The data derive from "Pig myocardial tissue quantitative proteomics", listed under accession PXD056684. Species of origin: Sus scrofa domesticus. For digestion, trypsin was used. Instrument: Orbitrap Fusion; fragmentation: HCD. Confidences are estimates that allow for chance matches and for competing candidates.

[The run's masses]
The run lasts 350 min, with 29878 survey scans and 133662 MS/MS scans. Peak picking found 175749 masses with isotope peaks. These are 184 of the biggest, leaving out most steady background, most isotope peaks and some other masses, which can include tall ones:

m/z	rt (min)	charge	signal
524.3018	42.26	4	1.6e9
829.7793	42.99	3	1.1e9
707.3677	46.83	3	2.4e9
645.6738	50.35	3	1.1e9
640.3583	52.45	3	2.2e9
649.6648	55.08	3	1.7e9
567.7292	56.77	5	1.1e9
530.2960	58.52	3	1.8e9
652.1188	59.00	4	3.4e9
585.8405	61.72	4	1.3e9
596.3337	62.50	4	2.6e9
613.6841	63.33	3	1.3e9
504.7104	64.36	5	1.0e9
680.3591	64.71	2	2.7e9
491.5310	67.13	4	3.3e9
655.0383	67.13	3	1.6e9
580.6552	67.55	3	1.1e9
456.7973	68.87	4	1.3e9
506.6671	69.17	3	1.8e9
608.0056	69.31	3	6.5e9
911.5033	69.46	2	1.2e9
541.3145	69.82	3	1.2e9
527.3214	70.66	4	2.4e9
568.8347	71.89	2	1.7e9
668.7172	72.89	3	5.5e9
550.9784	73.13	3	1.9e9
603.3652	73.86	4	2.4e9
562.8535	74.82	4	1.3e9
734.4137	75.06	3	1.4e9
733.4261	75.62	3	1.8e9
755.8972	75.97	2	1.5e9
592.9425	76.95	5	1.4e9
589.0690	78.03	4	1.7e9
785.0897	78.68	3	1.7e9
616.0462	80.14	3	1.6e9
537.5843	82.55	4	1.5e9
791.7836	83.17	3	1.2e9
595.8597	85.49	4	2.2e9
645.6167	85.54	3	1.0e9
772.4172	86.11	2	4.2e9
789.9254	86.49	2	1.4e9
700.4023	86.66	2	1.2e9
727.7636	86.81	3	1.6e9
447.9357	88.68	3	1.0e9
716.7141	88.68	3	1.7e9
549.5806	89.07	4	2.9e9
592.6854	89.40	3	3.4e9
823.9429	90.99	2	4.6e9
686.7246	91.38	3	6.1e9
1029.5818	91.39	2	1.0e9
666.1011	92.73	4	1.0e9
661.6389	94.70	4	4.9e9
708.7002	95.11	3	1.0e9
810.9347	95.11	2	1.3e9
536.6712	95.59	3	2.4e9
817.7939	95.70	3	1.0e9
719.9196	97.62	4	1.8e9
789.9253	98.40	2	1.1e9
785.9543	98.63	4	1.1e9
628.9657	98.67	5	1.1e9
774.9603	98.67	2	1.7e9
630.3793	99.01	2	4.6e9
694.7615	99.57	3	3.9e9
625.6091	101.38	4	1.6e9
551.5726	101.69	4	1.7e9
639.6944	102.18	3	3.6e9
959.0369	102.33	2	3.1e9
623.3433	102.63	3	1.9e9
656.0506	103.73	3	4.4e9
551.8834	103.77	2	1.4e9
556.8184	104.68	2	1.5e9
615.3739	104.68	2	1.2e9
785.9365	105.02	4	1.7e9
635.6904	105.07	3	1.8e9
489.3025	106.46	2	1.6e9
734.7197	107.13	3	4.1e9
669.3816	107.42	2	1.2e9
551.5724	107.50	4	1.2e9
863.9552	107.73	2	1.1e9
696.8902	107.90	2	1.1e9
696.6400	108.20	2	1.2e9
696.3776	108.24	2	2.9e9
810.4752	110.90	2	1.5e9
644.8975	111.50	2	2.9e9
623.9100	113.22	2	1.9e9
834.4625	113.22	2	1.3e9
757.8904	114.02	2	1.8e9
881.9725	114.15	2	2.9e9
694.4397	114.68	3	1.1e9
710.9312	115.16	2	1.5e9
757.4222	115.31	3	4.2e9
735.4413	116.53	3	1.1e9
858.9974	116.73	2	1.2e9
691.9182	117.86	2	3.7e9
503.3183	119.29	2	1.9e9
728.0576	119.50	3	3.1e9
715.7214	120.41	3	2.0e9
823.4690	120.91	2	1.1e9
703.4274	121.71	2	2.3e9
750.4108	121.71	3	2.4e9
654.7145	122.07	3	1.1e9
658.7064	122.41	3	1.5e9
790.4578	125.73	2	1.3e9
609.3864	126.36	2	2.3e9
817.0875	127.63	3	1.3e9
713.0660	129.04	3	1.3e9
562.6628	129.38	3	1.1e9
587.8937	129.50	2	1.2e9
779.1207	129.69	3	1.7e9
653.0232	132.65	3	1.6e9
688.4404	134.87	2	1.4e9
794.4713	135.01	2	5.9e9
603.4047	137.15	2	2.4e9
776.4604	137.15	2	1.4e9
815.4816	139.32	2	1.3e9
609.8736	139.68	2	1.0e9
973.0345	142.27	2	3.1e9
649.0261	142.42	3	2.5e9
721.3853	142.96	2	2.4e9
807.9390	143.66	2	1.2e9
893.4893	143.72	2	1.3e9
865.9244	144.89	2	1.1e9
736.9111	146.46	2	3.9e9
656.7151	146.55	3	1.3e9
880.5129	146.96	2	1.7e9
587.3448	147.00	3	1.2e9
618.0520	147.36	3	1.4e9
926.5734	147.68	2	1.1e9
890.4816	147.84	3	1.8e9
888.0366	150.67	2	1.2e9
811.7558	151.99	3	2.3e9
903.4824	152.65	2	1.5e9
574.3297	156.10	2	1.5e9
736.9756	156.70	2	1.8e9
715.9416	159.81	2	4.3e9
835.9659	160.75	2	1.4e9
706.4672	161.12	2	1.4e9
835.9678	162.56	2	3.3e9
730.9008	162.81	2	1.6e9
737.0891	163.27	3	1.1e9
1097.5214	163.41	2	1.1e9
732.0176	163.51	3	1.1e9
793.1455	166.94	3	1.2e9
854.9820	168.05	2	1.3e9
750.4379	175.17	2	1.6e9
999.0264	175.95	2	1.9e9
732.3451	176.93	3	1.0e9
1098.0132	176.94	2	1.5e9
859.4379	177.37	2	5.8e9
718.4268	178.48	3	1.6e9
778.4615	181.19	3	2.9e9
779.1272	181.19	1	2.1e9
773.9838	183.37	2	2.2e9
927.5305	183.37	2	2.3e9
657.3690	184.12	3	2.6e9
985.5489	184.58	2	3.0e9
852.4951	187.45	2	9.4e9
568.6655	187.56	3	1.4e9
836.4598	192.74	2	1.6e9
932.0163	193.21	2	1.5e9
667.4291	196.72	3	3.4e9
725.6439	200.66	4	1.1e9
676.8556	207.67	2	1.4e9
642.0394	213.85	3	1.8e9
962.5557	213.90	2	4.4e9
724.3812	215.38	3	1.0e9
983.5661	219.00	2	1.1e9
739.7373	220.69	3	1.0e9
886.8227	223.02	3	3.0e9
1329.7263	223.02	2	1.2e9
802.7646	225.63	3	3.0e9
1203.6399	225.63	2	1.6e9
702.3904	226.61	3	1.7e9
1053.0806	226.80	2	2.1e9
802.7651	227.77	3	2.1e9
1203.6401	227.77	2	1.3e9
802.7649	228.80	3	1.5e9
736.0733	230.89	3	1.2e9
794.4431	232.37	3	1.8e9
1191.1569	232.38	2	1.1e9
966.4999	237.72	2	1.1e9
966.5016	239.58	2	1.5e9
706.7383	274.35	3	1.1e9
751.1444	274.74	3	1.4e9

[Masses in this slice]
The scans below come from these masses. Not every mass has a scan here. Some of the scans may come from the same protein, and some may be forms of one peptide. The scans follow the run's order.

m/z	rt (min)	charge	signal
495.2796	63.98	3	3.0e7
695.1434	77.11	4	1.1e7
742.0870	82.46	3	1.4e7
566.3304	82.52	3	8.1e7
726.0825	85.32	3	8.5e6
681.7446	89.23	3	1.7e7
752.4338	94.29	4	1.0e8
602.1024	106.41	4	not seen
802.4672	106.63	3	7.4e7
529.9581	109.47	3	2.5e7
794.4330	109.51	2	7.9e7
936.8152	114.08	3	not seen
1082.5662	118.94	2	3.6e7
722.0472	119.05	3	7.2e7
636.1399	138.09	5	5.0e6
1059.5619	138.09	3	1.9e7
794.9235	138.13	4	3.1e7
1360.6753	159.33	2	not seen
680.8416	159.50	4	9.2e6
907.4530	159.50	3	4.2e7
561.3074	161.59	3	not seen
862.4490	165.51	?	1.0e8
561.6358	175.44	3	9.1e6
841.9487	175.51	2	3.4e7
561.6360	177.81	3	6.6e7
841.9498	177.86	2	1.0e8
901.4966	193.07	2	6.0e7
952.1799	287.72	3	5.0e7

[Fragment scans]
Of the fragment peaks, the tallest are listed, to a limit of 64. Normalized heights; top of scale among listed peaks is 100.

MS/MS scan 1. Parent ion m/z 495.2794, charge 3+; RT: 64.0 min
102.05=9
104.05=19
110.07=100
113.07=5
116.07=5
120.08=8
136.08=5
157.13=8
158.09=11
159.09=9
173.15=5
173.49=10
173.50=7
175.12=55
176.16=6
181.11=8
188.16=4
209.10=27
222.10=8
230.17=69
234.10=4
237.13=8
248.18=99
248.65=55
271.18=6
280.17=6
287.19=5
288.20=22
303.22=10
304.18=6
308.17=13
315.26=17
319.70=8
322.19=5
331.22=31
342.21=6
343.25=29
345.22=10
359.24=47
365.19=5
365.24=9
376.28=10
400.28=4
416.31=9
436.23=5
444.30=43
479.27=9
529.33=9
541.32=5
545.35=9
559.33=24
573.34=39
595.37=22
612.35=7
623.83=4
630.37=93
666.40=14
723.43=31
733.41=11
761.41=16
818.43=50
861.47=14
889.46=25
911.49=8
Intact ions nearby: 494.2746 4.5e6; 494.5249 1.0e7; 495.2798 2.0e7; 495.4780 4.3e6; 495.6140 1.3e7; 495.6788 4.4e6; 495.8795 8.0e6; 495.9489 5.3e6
Suggested sequence: (tmt)-TLEGMGAVHALR 99%
Peak assignments:
mz,ion
175.12,y1
288.20,y2
359.24,y3
248.65,y4++
595.37,y5
666.40,y6
723.43,y7
911.49,y9
331.22,b1
444.30,b2
573.34,b3
630.37,b4
761.41,b5
818.43,b6
889.46,b7
158.09,y1-NH3
271.18,y2-NH3
342.21,y3-NH3
479.27,y4-NH3
612.35,b4-H2O
303.22,a1
416.31,a2
545.35,a3
733.41,a5
861.47,a7
181.11,int HA-CO
209.10,int HA
237.13,int VH
308.17,int AVH
322.19,int HAL
365.19,int GAVH
102.05,imm(E)
104.05,imm(M)
110.07,imm(H)
230.17,tag ion

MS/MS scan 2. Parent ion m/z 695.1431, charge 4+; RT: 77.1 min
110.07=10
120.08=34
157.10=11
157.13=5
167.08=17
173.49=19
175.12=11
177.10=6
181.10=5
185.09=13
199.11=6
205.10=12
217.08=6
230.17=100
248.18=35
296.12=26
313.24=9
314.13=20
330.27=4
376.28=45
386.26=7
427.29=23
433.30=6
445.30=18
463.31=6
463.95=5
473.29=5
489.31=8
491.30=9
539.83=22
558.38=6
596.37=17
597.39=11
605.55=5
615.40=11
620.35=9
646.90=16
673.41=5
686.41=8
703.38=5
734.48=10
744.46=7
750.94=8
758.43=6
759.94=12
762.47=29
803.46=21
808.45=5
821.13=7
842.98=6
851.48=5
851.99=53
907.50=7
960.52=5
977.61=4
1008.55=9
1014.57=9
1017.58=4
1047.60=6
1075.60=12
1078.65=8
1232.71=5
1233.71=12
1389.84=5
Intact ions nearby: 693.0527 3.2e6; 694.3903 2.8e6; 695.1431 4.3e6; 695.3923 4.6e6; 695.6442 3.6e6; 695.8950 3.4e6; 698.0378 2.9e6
Suggested sequence: FGLSK(tmt)PSEPSEPTITK(tmt)EDK(tmt) 99%
Peak assignments:
mz,ion
376.28,y1
491.30,y2
620.35,y3
977.61,y4
489.31,y4++
1078.65,y5
539.83,y5++
596.37,y6++
646.90,y7++
1389.84,y8
463.95,y8+++
759.94,y9++
803.46,y10++
851.99,y11++
1008.55,y14++
205.10,b2
762.47,b5
1075.60,b8
473.29,y2-H2O
686.41,y8-H2O++
750.94,y9-H2O++
842.98,y11-H2O++
907.50,y12-H2O++
744.46,b5-H2O
177.10,a2
734.48,a5
1047.60,a8
157.10,int PS-CO
167.08,int PS-H2O
181.10,int PT-H2O
185.09,int PS
199.11,int PT
217.08,int SE
296.12,int PSE-H2O
314.13,int PSE
427.29,int SK(tmt)-H2O
445.30,int SK(tmt)
558.38,int LSK(tmt)
615.40,int GLSK(tmt)
703.38,int TK(tmt)ED
120.08,imm(F)
230.17,tag ion

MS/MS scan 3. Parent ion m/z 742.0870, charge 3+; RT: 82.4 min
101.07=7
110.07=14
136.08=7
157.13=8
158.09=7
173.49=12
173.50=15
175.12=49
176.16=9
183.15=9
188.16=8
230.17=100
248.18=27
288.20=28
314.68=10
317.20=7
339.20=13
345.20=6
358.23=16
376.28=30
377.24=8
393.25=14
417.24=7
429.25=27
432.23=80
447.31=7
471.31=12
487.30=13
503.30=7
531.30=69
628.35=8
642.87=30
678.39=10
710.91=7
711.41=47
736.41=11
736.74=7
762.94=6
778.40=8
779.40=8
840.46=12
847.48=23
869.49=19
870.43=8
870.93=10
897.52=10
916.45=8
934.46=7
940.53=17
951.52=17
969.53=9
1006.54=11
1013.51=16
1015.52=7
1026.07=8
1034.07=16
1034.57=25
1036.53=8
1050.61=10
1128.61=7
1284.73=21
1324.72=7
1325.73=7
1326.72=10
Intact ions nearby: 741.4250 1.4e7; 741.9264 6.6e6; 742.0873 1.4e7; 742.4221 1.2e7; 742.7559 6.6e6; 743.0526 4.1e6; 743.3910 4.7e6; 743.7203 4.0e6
Suggested sequence: (tmt)-SDVPIQAPHFK(tmt)EELR 99%
Peak assignments:
mz,ion
175.12,y1
288.20,y2
417.24,y3
1050.61,y6
1284.73,y8
642.87,y8++
678.39,y9++
847.48,y12++
317.20,b1
432.23,b2
531.30,b3
628.35,b4
869.49,b6
940.53,b7
158.09,y1-NH3
503.30,a3
736.41,precursor-NH3+++
339.20,int PIQ
101.07,imm(Q)
110.07,imm(H)
230.17,tag ion

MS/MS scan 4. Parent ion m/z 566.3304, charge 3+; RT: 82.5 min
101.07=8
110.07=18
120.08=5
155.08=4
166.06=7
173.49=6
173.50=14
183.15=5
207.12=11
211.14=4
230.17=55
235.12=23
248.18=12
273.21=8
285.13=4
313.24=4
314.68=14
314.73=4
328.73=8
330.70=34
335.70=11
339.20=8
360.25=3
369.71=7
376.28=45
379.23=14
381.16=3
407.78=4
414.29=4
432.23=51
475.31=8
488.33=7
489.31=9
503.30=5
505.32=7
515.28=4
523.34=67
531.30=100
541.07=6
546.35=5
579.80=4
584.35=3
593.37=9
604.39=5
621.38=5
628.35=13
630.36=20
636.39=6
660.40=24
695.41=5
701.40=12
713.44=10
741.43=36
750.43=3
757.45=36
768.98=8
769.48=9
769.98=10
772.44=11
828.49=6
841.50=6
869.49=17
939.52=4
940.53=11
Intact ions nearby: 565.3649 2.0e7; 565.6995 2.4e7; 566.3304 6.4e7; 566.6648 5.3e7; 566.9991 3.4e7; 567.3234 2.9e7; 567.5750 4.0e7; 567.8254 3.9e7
Against scan 3, this peptide measures about 527.27 Da lighter. Shared peaks include scan 3's b2, b3, b4, b6 and b7. Moved by the same mass, divided by the ion's charge: that scan's y6 to 523.34 (y2 here), y8 to 757.45 (y4 here), y8++ to 379.23 (y4++ here).
Suggested sequence: (tmt)-SDVPIQAPHFK(tmt) 99%
Peak assignments:
mz,ion
376.28,y1
523.34,y2
660.40,y3
330.70,y3++
757.45,y4
379.23,y4++
828.49,y5
432.23,b2
531.30,b3
628.35,b4
741.43,b5
869.49,b6
940.53,b7
939.52,y6-NH3
503.30,a3
713.44,a5
841.50,a6
183.15,int PI-CO
207.12,int PH-CO
211.14,int PI
235.12,int PH
285.13,int HF
339.20,int PIQ
101.07,imm(Q)
110.07,imm(H)
120.08,imm(F)
230.17,tag ion

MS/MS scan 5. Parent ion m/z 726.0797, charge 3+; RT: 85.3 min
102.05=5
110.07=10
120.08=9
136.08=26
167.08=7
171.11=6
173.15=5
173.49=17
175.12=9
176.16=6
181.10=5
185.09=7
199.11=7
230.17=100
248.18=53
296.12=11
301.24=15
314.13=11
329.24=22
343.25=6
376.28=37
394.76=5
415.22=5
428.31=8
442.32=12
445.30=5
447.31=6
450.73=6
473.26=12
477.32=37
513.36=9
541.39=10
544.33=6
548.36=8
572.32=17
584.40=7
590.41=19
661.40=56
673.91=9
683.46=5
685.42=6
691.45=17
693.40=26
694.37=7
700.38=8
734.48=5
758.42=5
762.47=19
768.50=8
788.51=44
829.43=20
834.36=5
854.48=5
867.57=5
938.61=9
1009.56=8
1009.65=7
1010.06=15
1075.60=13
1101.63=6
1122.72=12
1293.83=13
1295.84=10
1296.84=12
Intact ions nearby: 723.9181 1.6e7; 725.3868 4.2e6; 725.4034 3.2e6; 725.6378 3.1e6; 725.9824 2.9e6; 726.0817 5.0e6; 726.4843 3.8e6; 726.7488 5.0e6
Against scan 2, this peptide measures about 601.33 Da lighter. The peaks in common include that scan's b5, b8 and y1. Shifted by that mass: scan 2's y5 to 477.32 (y2 here), y8 to 788.51 (y5 here).
Suggested sequence: FGLSK(tmt)PSEPSEPTITK(tmt) 90%
Peak assignments:
mz,ion
376.28,y1
477.32,y2
590.41,y3
691.45,y4
788.51,y5
394.76,y5++
1101.63,y8
762.47,b5
1075.60,b8
734.48,a5
296.12,int PSE-H2O
314.13,int PSE
102.05,imm(E)
120.08,imm(F)
230.17,tag ion

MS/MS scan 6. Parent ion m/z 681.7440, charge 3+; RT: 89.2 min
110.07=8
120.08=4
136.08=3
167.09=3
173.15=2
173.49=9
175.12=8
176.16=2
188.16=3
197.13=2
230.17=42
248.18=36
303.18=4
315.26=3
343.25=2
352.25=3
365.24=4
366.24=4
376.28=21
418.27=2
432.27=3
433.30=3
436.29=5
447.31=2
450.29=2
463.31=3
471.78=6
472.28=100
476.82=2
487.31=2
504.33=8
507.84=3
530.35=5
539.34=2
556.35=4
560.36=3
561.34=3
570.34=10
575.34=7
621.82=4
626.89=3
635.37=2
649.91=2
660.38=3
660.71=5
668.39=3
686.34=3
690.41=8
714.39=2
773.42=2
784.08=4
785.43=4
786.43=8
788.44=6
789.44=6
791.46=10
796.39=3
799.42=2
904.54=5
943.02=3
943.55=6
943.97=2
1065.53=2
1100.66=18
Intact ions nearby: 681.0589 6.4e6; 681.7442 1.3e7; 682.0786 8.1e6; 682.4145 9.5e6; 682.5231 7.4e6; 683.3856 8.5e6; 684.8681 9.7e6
Suggested sequence: (tmt)-SGK(tmt)PDPVITWQK(tmt) 99%
Peak assignments:
mz,ion
376.28,y1
504.33,y2
690.41,y3
791.46,y4
904.54,y5
1100.66,y7
366.24,b3++
472.28,b5++
570.34,b7++
626.89,b8++
487.31,y2-NH3
561.34,b7-H2O++
197.13,int PV
230.17,tag ion

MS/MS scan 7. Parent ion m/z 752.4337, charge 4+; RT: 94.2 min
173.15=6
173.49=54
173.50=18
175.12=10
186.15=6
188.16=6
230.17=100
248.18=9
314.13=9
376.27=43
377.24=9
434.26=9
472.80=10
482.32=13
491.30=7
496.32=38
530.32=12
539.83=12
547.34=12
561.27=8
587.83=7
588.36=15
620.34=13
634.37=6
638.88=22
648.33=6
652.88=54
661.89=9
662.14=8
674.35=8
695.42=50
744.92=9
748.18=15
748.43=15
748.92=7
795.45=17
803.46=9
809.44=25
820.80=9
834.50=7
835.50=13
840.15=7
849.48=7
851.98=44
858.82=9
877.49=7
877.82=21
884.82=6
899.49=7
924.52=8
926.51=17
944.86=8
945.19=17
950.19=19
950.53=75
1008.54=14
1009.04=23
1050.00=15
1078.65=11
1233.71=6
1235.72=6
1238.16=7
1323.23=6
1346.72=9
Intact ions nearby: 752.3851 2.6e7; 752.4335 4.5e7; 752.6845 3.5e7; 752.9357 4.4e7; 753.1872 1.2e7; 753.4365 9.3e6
Compared with scan 2, this peptide measures about 229.16 Da heavier. The peaks in common include that scan's y1, y2, y3, y5, y5++, y10++, y11++ and y14++. Shifted by that mass: that scan's b2 to 434.26.
Suggested sequence: (tmt)-FGLSK(tmt)PSEPSEPTITK(tmt)EDK(tmt) 99%
Peak assignments:
mz,ion
376.27,y1
491.30,y2
620.34,y3
1078.65,y5
539.83,y5++
695.42,y8++
803.46,y10++
851.98,y11++
1008.54,y14++
820.80,y16+++
877.49,y18+++
377.24,b1
434.26,b2
547.34,b3
634.37,b4
496.32,b5++
588.36,b7++
652.88,b8++
744.92,b10++
809.44,b11++
877.82,b18+++
899.49,b13-H2O++
748.18,precursor-NH3++++
314.13,int PSE
230.17,tag ion
748.43,precursor-NH3++++ isotope
1009.04,y14++ isotope

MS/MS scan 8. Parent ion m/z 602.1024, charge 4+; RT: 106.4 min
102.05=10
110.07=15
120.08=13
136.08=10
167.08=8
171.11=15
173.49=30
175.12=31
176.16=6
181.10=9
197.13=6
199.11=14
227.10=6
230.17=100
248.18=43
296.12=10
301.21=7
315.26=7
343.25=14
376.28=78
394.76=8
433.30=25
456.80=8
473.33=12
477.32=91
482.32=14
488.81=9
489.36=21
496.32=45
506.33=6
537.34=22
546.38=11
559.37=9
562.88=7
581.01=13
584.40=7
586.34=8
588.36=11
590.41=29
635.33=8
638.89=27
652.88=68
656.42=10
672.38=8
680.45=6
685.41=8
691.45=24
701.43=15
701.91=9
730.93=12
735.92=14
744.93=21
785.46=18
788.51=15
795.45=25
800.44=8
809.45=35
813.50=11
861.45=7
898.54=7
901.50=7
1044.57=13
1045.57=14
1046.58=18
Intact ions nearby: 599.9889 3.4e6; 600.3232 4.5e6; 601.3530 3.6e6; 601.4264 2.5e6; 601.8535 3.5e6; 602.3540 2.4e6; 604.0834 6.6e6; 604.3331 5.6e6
Relative to scan 5, this peptide measures about 229.16 Da heavier. The peaks in common include that scan's y1, y2, y3, y4, y5 and y5++.
Suggested sequence: (tmt)-FGLSK(tmt)PSEPSEPTITK(tmt) 99%
Peak assignments:
mz,ion
376.28,y1
477.32,y2
590.41,y3
691.45,y4
788.51,y5
394.76,y5++
496.32,b5++
588.36,b7++
652.88,b8++
744.93,b10++
809.45,b11++
735.92,b10-H2O++
800.44,b11-H2O++
102.05,imm(E)
120.08,imm(F)
230.17,tag ion
Likely also present: (tmt)-ALLEEIER, charge 2, m/z 601.35; its peaks: y1 175.12, b4 656.42, b5 785.46, b6 898.54, y7 901.50

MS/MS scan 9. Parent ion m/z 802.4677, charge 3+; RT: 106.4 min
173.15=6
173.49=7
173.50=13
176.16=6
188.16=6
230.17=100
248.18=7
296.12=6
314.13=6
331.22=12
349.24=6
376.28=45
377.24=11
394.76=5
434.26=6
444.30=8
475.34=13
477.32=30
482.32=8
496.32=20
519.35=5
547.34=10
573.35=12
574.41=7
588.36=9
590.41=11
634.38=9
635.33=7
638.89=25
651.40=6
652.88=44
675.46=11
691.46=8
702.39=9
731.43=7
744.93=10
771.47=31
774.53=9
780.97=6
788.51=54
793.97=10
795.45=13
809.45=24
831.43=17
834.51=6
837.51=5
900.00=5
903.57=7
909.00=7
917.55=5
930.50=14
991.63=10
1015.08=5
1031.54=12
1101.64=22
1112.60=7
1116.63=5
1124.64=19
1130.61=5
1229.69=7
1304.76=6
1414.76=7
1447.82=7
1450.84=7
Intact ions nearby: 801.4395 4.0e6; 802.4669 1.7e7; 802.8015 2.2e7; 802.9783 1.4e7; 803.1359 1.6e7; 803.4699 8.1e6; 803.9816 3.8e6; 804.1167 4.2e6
The same neutral mass as scan 8, at another charge and at about the same time. The peaks in common include that scan's b10++, b11++, y1, y2, y3, y4, y5 and y5++.
Suggested sequence: (tmt)-FGLSK(tmt)PSEPSEPTITK(tmt) 99%
Peak assignments:
mz,ion
376.28,y1
477.32,y2
590.41,y3
691.46,y4
788.51,y5
394.76,y5++
917.55,y6
1101.64,y8
1414.76,y11
1015.08,y15++
377.24,b1
434.26,b2
547.34,b3
634.38,b4
991.63,b5
496.32,b5++
588.36,b7++
1304.76,b8
652.88,b8++
744.93,b10++
809.45,b11++
349.24,a1
519.35,a3
296.12,int PSE-H2O
314.13,int PSE
230.17,tag ion
Likely also present: (tmt)-TLEEEVTVVK(tmt), charge 2, m/z 802.98; its peaks: b2 444.30, y2 475.34, b3 573.35, y3 574.41, y4 675.46, b4 702.39, y5 774.53, b5 831.43, y6 903.57, b6 930.50, b7 1031.54, b8 1130.61, b9 1229.69

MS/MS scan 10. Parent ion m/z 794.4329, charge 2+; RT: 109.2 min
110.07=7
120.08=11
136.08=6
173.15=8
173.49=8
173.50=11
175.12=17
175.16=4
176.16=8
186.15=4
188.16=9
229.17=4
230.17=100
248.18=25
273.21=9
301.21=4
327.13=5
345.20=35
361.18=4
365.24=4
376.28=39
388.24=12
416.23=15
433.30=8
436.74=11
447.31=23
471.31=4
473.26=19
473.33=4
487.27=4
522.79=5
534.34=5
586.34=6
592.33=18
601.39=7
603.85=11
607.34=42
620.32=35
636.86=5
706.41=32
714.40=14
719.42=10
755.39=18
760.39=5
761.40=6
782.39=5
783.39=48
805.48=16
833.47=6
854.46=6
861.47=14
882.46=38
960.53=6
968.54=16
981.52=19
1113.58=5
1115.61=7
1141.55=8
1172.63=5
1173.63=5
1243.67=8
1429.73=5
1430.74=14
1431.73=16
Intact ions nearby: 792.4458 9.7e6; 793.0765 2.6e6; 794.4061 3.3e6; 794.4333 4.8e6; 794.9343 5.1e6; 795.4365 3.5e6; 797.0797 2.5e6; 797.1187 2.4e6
Suggested sequence: (tmt)-DAGFYVVC(cam)AK(tmt) 99%
Peak assignments:
mz,ion
376.28,y1
447.31,y2
607.34,y3
706.41,y4
805.48,y5
968.54,y6
1115.61,y7
1172.63,y8
1243.67,y9
345.20,b1
416.23,b2
473.26,b3
620.32,b4
783.39,b5
882.46,b6
981.52,b7
1141.55,b8
388.24,a2
592.33,a4
755.39,a5
854.46,a6
120.08,imm(F)
136.08,imm(Y)
230.17,tag ion
1173.63,y8 isotope

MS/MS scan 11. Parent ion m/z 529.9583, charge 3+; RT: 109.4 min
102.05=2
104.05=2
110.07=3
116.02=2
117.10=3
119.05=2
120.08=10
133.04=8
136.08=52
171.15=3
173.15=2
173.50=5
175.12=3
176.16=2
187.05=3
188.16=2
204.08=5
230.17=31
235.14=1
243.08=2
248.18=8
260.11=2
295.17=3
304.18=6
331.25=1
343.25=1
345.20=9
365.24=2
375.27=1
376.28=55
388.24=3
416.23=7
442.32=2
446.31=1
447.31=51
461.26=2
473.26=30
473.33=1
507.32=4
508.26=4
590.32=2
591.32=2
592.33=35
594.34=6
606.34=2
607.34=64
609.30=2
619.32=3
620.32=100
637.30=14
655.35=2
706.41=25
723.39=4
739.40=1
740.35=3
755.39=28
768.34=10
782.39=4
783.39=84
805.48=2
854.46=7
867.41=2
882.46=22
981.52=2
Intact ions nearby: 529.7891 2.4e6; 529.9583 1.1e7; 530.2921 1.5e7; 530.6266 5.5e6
Same neutral mass as scan 10, at another charge and at about the same time. Shared peaks include scan 10's b5, b6, b7, y1, y2, y3, y4 and y5.
Suggested sequence: (tmt)-DAGFYVVC(cam)AK(tmt) 99%
Peak assignments:
mz,ion
376.28,y1
447.31,y2
607.34,y3
304.18,y3++
706.41,y4
805.48,y5
345.20,b1
416.23,b2
473.26,b3
620.32,b4
783.39,b5
882.46,b6
981.52,b7
590.32,y3-NH3
388.24,a2
592.33,a4
755.39,a5
854.46,a6
260.11,int VC(cam)
120.08,imm(F)
133.04,imm(C(cam))
136.08,imm(Y)
230.17,tag ion

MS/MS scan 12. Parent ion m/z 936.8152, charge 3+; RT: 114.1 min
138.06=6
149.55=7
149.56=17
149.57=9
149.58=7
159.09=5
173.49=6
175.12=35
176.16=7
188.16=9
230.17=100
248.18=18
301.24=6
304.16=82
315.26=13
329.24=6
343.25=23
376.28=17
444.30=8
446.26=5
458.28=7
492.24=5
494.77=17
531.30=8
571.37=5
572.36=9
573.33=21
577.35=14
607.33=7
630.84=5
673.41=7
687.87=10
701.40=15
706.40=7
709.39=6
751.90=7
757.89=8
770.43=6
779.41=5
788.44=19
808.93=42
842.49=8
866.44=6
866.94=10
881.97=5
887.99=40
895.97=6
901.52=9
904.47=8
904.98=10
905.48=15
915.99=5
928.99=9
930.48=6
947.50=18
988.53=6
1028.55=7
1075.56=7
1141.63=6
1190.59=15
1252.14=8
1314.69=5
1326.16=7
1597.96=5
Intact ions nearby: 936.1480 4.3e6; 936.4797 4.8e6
Suggested sequence: (tmt)-VSDVSRDSVN(deam)LTWTAPASDGGSK(tmt) 50%; (tmt)-VSDVSRDSVNLTWTAPASDGGSK(tmt) via the M+1 peak 10%
The extra dalton could be deamidation or an isotope peak.
Peak assignments under the best match:
mz,ion
376.28,y1
577.35,y4
779.41,y6
947.50,y8
329.24,b1
531.30,b3
988.53,b7
494.77,b7++
1075.56,b8
930.48,y8-NH3
301.24,a1
159.09,imm(W)
230.17,tag ion

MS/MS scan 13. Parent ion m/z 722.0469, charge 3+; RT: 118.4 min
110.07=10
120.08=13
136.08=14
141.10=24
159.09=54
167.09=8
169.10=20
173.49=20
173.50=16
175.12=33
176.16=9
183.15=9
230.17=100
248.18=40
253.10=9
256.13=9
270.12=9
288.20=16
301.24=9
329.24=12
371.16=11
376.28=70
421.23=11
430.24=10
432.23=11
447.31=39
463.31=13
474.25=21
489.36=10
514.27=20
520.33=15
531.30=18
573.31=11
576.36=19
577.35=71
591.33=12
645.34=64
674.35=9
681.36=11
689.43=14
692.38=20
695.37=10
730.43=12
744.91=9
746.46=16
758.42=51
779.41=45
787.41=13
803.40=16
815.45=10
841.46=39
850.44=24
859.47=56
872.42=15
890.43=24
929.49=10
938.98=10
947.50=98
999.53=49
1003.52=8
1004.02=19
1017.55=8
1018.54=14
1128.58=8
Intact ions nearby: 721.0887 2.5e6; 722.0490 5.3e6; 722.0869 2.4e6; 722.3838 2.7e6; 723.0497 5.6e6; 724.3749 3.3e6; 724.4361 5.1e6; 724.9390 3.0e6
Suggested sequence: (tmt)-DSVNLTWTAPASDGGSK(tmt) 99%
Peak assignments:
mz,ion
376.28,y1
463.31,y2
520.33,y3
577.35,y4
692.38,y5
779.41,y6
850.44,y7
947.50,y8
474.25,y8++
1018.54,y9
432.23,b2
531.30,b3
645.34,b4
758.42,b5
859.47,b6
929.49,y8-H2O
841.46,b6-H2O
1128.58,b8-H2O
730.43,a5
141.10,int AP-CO
169.10,int AP
256.13,int PAS
371.16,int PASD
159.09,imm(W)
230.17,tag ion

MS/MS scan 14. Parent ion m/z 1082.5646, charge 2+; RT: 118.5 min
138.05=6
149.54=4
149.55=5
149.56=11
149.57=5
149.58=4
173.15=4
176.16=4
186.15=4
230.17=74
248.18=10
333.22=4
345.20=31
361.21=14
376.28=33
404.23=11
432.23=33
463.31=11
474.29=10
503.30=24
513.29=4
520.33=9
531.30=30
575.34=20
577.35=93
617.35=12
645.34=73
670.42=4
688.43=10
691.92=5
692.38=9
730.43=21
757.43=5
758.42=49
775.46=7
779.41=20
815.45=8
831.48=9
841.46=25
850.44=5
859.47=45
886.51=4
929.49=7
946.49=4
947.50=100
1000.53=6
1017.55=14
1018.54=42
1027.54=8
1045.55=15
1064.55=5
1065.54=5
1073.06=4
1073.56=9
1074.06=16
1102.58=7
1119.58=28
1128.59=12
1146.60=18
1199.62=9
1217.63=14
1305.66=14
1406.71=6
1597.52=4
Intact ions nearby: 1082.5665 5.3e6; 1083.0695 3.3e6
The same neutral mass as scan 13, at another charge and at about the same time. The peaks in common include that scan's y2, y3, y4, y5, y6, y7, y8 and y9.
Suggested sequence: (tmt)-DSVNLTWTAPASDGGSK(tmt) 99%
Peak assignments:
mz,ion
376.28,y1
463.31,y2
520.33,y3
577.35,y4
692.38,y5
779.41,y6
850.44,y7
947.50,y8
1018.54,y9
1119.58,y10
1305.66,y11
1406.71,y12
345.20,b1
432.23,b2
531.30,b3
645.34,b4
758.42,b5
859.47,b6
1045.55,b7
1146.60,b8
1217.63,b9
929.49,y8-H2O
1000.53,y9-H2O
513.29,b3-H2O
841.46,b6-H2O
1027.54,b7-H2O
1128.59,b8-H2O
1199.62,b9-H2O
404.23,a2
503.30,a3
617.35,a4
730.43,a5
831.48,a6
1073.56,precursor-H2O++
1074.06,precursor-NH3++
230.17,tag ion

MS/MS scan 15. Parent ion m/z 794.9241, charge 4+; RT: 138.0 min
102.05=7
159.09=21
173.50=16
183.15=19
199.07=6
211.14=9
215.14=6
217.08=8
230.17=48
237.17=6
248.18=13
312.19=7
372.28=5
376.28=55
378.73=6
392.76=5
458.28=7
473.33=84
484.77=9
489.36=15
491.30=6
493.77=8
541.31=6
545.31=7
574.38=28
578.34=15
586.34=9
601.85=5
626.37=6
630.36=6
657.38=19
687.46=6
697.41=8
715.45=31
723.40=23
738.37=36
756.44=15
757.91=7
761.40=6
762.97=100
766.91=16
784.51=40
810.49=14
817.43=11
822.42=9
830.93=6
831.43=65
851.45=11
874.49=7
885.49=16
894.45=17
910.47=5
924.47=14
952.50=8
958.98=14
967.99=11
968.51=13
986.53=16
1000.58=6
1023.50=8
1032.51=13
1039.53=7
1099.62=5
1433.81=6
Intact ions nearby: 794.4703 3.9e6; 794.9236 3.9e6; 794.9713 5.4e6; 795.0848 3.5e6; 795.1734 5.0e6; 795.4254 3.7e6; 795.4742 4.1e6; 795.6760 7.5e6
Suggested sequence: (tmt)-VK(tmt)C(cam)ENLGGESEWSEISEPITPK(tmt) 99%
Peak assignments:
mz,ion
376.28,y1
473.33,y2
237.17,y2++
574.38,y3
687.46,y4
784.51,y5
392.76,y5++
1000.58,y7
545.31,b5++
601.85,b6++
630.36,b7++
723.40,b9++
766.91,b10++
831.43,b11++
924.47,b12++
967.99,b13++
1032.51,b14++
757.91,b10-H2O++
822.42,b11-H2O++
958.98,b13-H2O++
1023.50,b14-H2O++
183.15,int PI-CO
199.07,int ES-H2O
211.14,int PI
215.14,int IT
217.08,int ES
312.19,int PIT
102.05,imm(E)
159.09,imm(W)
230.17,tag ion

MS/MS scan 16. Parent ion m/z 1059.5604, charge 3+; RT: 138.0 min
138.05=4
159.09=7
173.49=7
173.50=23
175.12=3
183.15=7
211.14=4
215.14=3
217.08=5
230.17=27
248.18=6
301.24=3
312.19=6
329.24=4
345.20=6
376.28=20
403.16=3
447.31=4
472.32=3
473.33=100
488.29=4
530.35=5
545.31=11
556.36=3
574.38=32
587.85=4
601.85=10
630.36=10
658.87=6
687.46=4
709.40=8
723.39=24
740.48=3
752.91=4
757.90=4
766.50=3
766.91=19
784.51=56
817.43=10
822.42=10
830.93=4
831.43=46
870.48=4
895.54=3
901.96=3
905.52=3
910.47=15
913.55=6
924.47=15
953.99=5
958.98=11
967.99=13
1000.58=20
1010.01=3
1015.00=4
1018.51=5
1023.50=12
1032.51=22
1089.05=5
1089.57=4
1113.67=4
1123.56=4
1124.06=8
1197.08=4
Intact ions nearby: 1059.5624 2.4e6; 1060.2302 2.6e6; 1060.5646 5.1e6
Same neutral mass as scan 15, at another charge and at about the same time. Shared peaks include scan 15's b13++, b14++, y1, y2, y3, y4, y5 and y7.
Suggested sequence: (tmt)-VK(tmt)C(cam)ENLGGESEWSEISEPITPK(tmt) 99%
Peak assignments:
mz,ion
376.28,y1
473.33,y2
574.38,y3
687.46,y4
784.51,y5
913.55,y6
1000.58,y7
1113.67,y8
329.24,b1
488.29,b4++
545.31,b5++
601.85,b6++
630.36,b7++
658.87,b8++
723.39,b9++
766.91,b10++
831.43,b11++
924.47,b12++
967.99,b13++
1032.51,b14++
1089.05,b15++
1197.08,b17++
556.36,y3-H2O
766.50,y5-H2O
895.54,y6-H2O
757.90,b10-H2O++
822.42,b11-H2O++
958.98,b13-H2O++
1023.50,b14-H2O++
1123.56,b16-H2O++
1124.06,b16-NH3++
301.24,a1
183.15,int PI-CO
211.14,int PI
215.14,int IT
217.08,int ES
312.19,int PIT
403.16,int SEW
159.09,imm(W)
230.17,tag ion

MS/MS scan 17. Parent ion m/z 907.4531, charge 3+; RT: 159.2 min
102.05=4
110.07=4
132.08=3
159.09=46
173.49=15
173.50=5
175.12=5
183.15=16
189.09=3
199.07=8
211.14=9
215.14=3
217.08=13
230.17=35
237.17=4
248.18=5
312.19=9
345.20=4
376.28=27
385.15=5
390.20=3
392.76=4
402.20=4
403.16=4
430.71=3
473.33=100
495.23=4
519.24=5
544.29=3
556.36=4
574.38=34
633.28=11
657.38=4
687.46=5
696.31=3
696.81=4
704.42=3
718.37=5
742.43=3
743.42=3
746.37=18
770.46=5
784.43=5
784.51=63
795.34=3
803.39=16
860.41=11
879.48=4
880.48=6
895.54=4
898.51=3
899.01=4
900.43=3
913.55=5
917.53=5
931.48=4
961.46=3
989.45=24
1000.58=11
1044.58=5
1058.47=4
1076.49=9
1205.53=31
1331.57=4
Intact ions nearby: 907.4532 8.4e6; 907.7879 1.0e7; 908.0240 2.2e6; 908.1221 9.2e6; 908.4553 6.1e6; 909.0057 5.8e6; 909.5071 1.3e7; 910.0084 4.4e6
Compared with scan 16, this peptide measures about 456.32 Da lighter. Shared peaks include scan 16's y1, y2, y3, y4, y5, y6 and y7.
Suggested sequence: (tmt)-C(cam)ENLGGESEWSEISEPITPK(tmt) 99%
Peak assignments:
mz,ion
376.28,y1
473.33,y2
237.17,y2++
574.38,y3
687.46,y4
784.51,y5
392.76,y5++
913.55,y6
1000.58,y7
390.20,b1
519.24,b2
633.28,b3
746.37,b4
803.39,b5
860.41,b6
989.45,b7
1076.49,b8
1205.53,b9
556.36,y3-H2O
895.54,y6-H2O
1058.47,b8-H2O
718.37,a4
961.46,a7
183.15,int PI-CO
189.09,int ES-CO
199.07,int ES-H2O
211.14,int PI
215.14,int IT
217.08,int ES
312.19,int PIT
385.15,int SEW-H2O
403.16,int SEW
102.05,imm(E)
159.09,imm(W)
230.17,tag ion
Likely also present: (tmt)-QEGIIFIGPPSSAIR, charge 2, m/z 907.52; its peaks: y1 175.12, b3 544.29, b4 657.38, b5 770.46, y8 784.43, b6 917.53, y10 1044.58

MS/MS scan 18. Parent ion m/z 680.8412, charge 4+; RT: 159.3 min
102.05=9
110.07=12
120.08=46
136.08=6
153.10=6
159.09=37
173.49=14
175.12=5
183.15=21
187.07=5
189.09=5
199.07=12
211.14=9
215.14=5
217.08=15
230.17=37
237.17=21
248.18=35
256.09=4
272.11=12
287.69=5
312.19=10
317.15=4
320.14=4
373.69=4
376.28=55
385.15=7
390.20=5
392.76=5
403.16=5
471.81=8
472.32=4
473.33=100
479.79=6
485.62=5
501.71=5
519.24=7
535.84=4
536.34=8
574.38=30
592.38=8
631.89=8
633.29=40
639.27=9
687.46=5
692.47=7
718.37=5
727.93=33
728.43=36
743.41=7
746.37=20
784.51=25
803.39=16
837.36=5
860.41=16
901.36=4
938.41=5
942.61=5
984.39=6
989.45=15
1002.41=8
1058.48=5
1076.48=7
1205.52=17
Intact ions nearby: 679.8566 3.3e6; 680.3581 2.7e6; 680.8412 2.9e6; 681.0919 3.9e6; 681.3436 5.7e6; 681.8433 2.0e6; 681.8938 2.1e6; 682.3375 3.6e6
The same neutral mass as scan 17, at another charge and at about the same time. The peaks in common include scan 17's b9, y1, y2, y2++, y3, y4, y5 and y5++.
Suggested sequence: (tmt)-C(cam)ENLGGESEWSEISEPITPK(tmt) 99%
Peak assignments:
mz,ion
376.28,y1
473.33,y2
237.17,y2++
574.38,y3
287.69,y3++
687.46,y4
784.51,y5
392.76,y5++
390.20,b1
519.24,b2
633.29,b3
746.37,b4
803.39,b5
860.41,b6
989.45,b7
1076.48,b8
1205.52,b9
1058.48,b8-H2O
718.37,a4
183.15,int PI-CO
187.07,int GE
189.09,int ES-CO
199.07,int ES-H2O
211.14,int PI
215.14,int IT
217.08,int ES
312.19,int PIT
385.15,int SEW-H2O
403.16,int SEW
102.05,imm(E)
159.09,imm(W)
230.17,tag ion

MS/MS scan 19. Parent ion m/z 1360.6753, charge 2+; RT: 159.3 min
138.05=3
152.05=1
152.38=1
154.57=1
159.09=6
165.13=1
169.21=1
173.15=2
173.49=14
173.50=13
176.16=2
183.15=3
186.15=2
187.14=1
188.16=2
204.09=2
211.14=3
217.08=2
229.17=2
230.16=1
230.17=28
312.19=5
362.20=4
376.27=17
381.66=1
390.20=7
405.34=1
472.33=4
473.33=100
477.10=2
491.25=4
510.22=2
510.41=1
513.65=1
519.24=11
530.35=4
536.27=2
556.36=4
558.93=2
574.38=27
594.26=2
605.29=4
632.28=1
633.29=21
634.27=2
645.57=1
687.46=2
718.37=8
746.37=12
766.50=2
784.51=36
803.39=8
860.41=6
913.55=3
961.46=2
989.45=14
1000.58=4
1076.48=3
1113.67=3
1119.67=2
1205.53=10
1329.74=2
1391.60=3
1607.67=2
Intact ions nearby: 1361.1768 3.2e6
The same neutral mass as scan 18, in a different charge state and at about the same time. Recurring here: scan 18's b7, b8, b9, y1, y2, y3, y4 and y5.
Suggested sequence: (tmt)-C(cam)ENLGGESEWSEISEPITPK(tmt) 99%
Peak assignments:
mz,ion
376.27,y1
473.33,y2
574.38,y3
687.46,y4
784.51,y5
913.55,y6
1000.58,y7
1113.67,y8
1329.74,y10
390.20,b1
519.24,b2
633.29,b3
746.37,b4
803.39,b5
860.41,b6
989.45,b7
1076.48,b8
1205.53,b9
1391.60,b10
1607.67,b12
556.36,y3-H2O
766.50,y5-H2O
362.20,a1
491.25,a2
605.29,a3
718.37,a4
961.46,a7
183.15,int PI-CO
211.14,int PI
217.08,int ES
312.19,int PIT
159.09,imm(W)
230.17,tag ion

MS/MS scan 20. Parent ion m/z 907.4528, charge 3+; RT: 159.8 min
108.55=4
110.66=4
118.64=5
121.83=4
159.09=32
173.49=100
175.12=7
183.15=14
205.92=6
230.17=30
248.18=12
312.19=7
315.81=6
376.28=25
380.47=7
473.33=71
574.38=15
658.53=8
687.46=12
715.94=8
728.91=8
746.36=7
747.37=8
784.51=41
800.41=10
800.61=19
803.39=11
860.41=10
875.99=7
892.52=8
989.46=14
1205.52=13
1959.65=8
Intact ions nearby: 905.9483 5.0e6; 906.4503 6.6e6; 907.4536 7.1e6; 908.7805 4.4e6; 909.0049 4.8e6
Same neutral mass as scan 19, at another charge. Recurring here: scan 19's b6, b7, b9, y1, y2, y3, y4 and y5.
Suggested sequence: (tmt)-C(cam)ENLGGESEWSEISEPITPK(tmt) 99%
Peak assignments:
mz,ion
376.28,y1
473.33,y2
574.38,y3
687.46,y4
784.51,y5
746.36,b4
803.39,b5
860.41,b6
989.46,b7
1205.52,b9
312.19,int PIT
159.09,imm(W)
230.17,tag ion

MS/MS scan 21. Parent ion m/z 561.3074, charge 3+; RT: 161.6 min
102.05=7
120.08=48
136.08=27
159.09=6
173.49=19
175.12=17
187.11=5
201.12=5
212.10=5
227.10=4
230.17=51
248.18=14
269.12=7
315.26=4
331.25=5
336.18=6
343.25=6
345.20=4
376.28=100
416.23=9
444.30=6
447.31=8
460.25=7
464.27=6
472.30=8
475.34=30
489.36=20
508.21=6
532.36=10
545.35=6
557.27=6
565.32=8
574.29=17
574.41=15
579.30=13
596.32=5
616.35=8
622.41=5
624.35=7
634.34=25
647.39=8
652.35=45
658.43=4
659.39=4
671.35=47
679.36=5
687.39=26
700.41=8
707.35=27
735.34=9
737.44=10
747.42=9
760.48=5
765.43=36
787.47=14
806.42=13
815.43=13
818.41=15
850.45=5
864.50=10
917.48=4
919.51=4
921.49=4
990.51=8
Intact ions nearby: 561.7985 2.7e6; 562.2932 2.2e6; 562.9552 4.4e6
Suggested sequence: (tmt)-SFTSLVFPNGVER 99%
Peak assignments:
mz,ion
175.12,y1
460.25,y4
574.29,y5
671.35,y6
336.18,y6++
818.41,y7
917.48,y8
464.27,b2
565.32,b3
652.35,b4
765.43,b5
864.50,b6
557.27,y5-NH3
634.34,b4-H2O
747.42,b5-H2O
624.35,a4
737.44,a5
269.12,int PNG
102.05,imm(E)
120.08,imm(F)
230.17,tag ion

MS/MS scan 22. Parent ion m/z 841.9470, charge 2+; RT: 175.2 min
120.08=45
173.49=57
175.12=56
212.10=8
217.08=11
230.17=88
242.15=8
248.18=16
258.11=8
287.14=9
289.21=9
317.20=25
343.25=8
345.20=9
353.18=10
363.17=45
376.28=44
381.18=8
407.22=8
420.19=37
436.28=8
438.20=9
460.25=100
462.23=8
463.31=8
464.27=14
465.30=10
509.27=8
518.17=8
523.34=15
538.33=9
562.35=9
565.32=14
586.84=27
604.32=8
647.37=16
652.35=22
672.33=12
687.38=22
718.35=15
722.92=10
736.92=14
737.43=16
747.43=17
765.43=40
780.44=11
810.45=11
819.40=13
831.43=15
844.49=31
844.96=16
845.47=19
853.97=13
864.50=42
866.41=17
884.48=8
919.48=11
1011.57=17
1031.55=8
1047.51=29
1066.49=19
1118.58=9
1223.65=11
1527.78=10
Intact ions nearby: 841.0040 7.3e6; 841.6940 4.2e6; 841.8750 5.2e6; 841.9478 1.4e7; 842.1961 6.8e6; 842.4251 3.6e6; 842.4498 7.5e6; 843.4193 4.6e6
Against scan 21, this peptide measures about 0.98 Da heavier. Recurring here: that scan's b2, b3, b4, b5, b6, y1 and y4. Moved by the same mass: scan 21's y6 to 672.33, y7 to 819.40.
Suggested sequence: (tmt)-SFTSLVFPN(deam)GVER 99%
Peak assignments:
mz,ion
175.12,y1
460.25,y4
672.33,y6
819.40,y7
1031.55,y9
1118.58,y10
317.20,b1
464.27,b2
565.32,b3
652.35,b4
765.43,b5
864.50,b6
1011.57,b7
1223.65,b9
287.14,y2-NH3
747.43,b5-H2O
289.21,a1
436.28,a2
120.08,imm(F)
230.17,tag ion

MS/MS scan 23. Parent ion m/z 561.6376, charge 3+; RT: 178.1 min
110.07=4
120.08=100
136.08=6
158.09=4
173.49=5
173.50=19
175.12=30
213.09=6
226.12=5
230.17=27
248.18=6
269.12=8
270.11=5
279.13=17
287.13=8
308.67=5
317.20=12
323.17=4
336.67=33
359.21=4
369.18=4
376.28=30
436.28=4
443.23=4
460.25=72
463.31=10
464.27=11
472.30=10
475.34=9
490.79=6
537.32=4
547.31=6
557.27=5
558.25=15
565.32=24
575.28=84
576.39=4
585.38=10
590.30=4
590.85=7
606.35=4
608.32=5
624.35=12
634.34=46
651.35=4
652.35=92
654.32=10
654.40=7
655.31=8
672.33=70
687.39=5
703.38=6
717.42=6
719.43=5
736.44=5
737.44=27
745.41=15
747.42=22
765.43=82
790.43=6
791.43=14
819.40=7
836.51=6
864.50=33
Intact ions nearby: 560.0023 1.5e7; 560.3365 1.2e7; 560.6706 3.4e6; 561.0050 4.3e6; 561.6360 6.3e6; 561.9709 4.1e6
The same neutral mass as scan 22, in a different charge state, but 3 min later. The peaks in common include that scan's b3, b4, b5, b6, y1, y4, y6 and y7.
Suggested sequence: (tmt)-SFTSLVFPN(deam)GVER 99%
Peak assignments:
mz,ion
175.12,y1
460.25,y4
575.28,y5
672.33,y6
336.67,y6++
819.40,y7
317.20,b1
464.27,b2
565.32,b3
652.35,b4
765.43,b5
864.50,b6
158.09,y1-NH3
287.13,y2-NH3
443.23,y4-NH3
557.27,y5-H2O
558.25,y5-NH3
279.13,y5-H2O++
654.32,y6-H2O
655.31,y6-NH3
547.31,b3-H2O
634.34,b4-H2O
747.42,b5-H2O
436.28,a2
537.32,a3
624.35,a4
737.44,a5
836.51,a6
213.09,int PN(deam)
270.11,int PN(deam)G
369.18,int PN(deam)GV
120.08,imm(F)
230.17,tag ion

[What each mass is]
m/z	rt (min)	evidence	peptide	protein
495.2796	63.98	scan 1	(tmt)-TLEGMGAVHALR	Titin (A0A8D1CN76)
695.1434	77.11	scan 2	FGLSK(tmt)PSEPSEPTITK(tmt)EDK(tmt)	Titin (A0A8D1CN76)
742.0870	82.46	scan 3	(tmt)-SDVPIQAPHFK(tmt)EELR	Titin (A0A8D1CN76)
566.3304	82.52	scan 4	(tmt)-SDVPIQAPHFK(tmt)	Titin (A0A8D1CN76)
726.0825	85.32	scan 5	FGLSK(tmt)PSEPSEPTITK(tmt)	Titin (A0A8D1CN76)
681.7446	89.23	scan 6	(tmt)-SGK(tmt)PDPVITWQK(tmt)	Titin (A0A8D1CN76)
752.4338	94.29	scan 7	(tmt)-FGLSK(tmt)PSEPSEPTITK(tmt)EDK(tmt)	Titin (A0A8D1CN76)
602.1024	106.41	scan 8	(tmt)-FGLSK(tmt)PSEPSEPTITK(tmt)	Titin (A0A8D1CN76)
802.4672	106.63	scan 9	(tmt)-FGLSK(tmt)PSEPSEPTITK(tmt)	Titin (A0A8D1CN76)
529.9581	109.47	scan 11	(tmt)-DAGFYVVC(cam)AK(tmt)	Titin (A0A8D1CN76)
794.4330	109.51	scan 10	(tmt)-DAGFYVVC(cam)AK(tmt)	Titin (A0A8D1CN76)
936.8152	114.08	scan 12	(tmt)-VSDVSRDSVN(deam)LTWTAPASDGGSK(tmt) (uncertain)	Titin (A0A8D1CN76), if the peptide is right
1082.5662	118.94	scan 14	(tmt)-DSVNLTWTAPASDGGSK(tmt)	Titin (A0A8D1CN76)
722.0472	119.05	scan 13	(tmt)-DSVNLTWTAPASDGGSK(tmt)	Titin (A0A8D1CN76)
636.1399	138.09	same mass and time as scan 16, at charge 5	(tmt)-VK(tmt)C(cam)ENLGGESEWSEISEPITPK(tmt)	Titin (A0A8D1CN76)
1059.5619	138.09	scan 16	(tmt)-VK(tmt)C(cam)ENLGGESEWSEISEPITPK(tmt)	Titin (A0A8D1CN76)
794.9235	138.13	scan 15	(tmt)-VK(tmt)C(cam)ENLGGESEWSEISEPITPK(tmt)	Titin (A0A8D1CN76)
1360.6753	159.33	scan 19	(tmt)-C(cam)ENLGGESEWSEISEPITPK(tmt)	Titin (A0A8D1CN76)
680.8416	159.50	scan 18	(tmt)-C(cam)ENLGGESEWSEISEPITPK(tmt)	Titin (A0A8D1CN76)
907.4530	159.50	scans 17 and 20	(tmt)-C(cam)ENLGGESEWSEISEPITPK(tmt)	Titin (A0A8D1CN76)
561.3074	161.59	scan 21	(tmt)-SFTSLVFPNGVER	Titin (A0A8D1CN76)
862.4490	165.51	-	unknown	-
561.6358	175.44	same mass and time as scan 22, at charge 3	(tmt)-SFTSLVFPN(deam)GVER	Titin (A0A8D1CN76)
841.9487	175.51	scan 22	(tmt)-SFTSLVFPN(deam)GVER	Titin (A0A8D1CN76)
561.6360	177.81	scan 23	(tmt)-SFTSLVFPN(deam)GVER	Titin (A0A8D1CN76)
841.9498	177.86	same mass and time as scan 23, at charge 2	(tmt)-SFTSLVFPN(deam)GVER	Titin (A0A8D1CN76)
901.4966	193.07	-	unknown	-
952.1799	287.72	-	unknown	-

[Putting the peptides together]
- Scans 1, 2, 3, 4, 5, 6, 7, 8, 9, 10, 11, 13, 14, 15, 16, 17, 18, 19, 20, 21, 22 and 23: 11 peptides of Titin (A0A8D1CN76). These scans cover residues 24496-24532, 24627-24638, 24649-24660, 24678-24690, 24692-24701, 24733-24749 and 24797-24815 of its 27023 residues. Scan 12 may belong here too.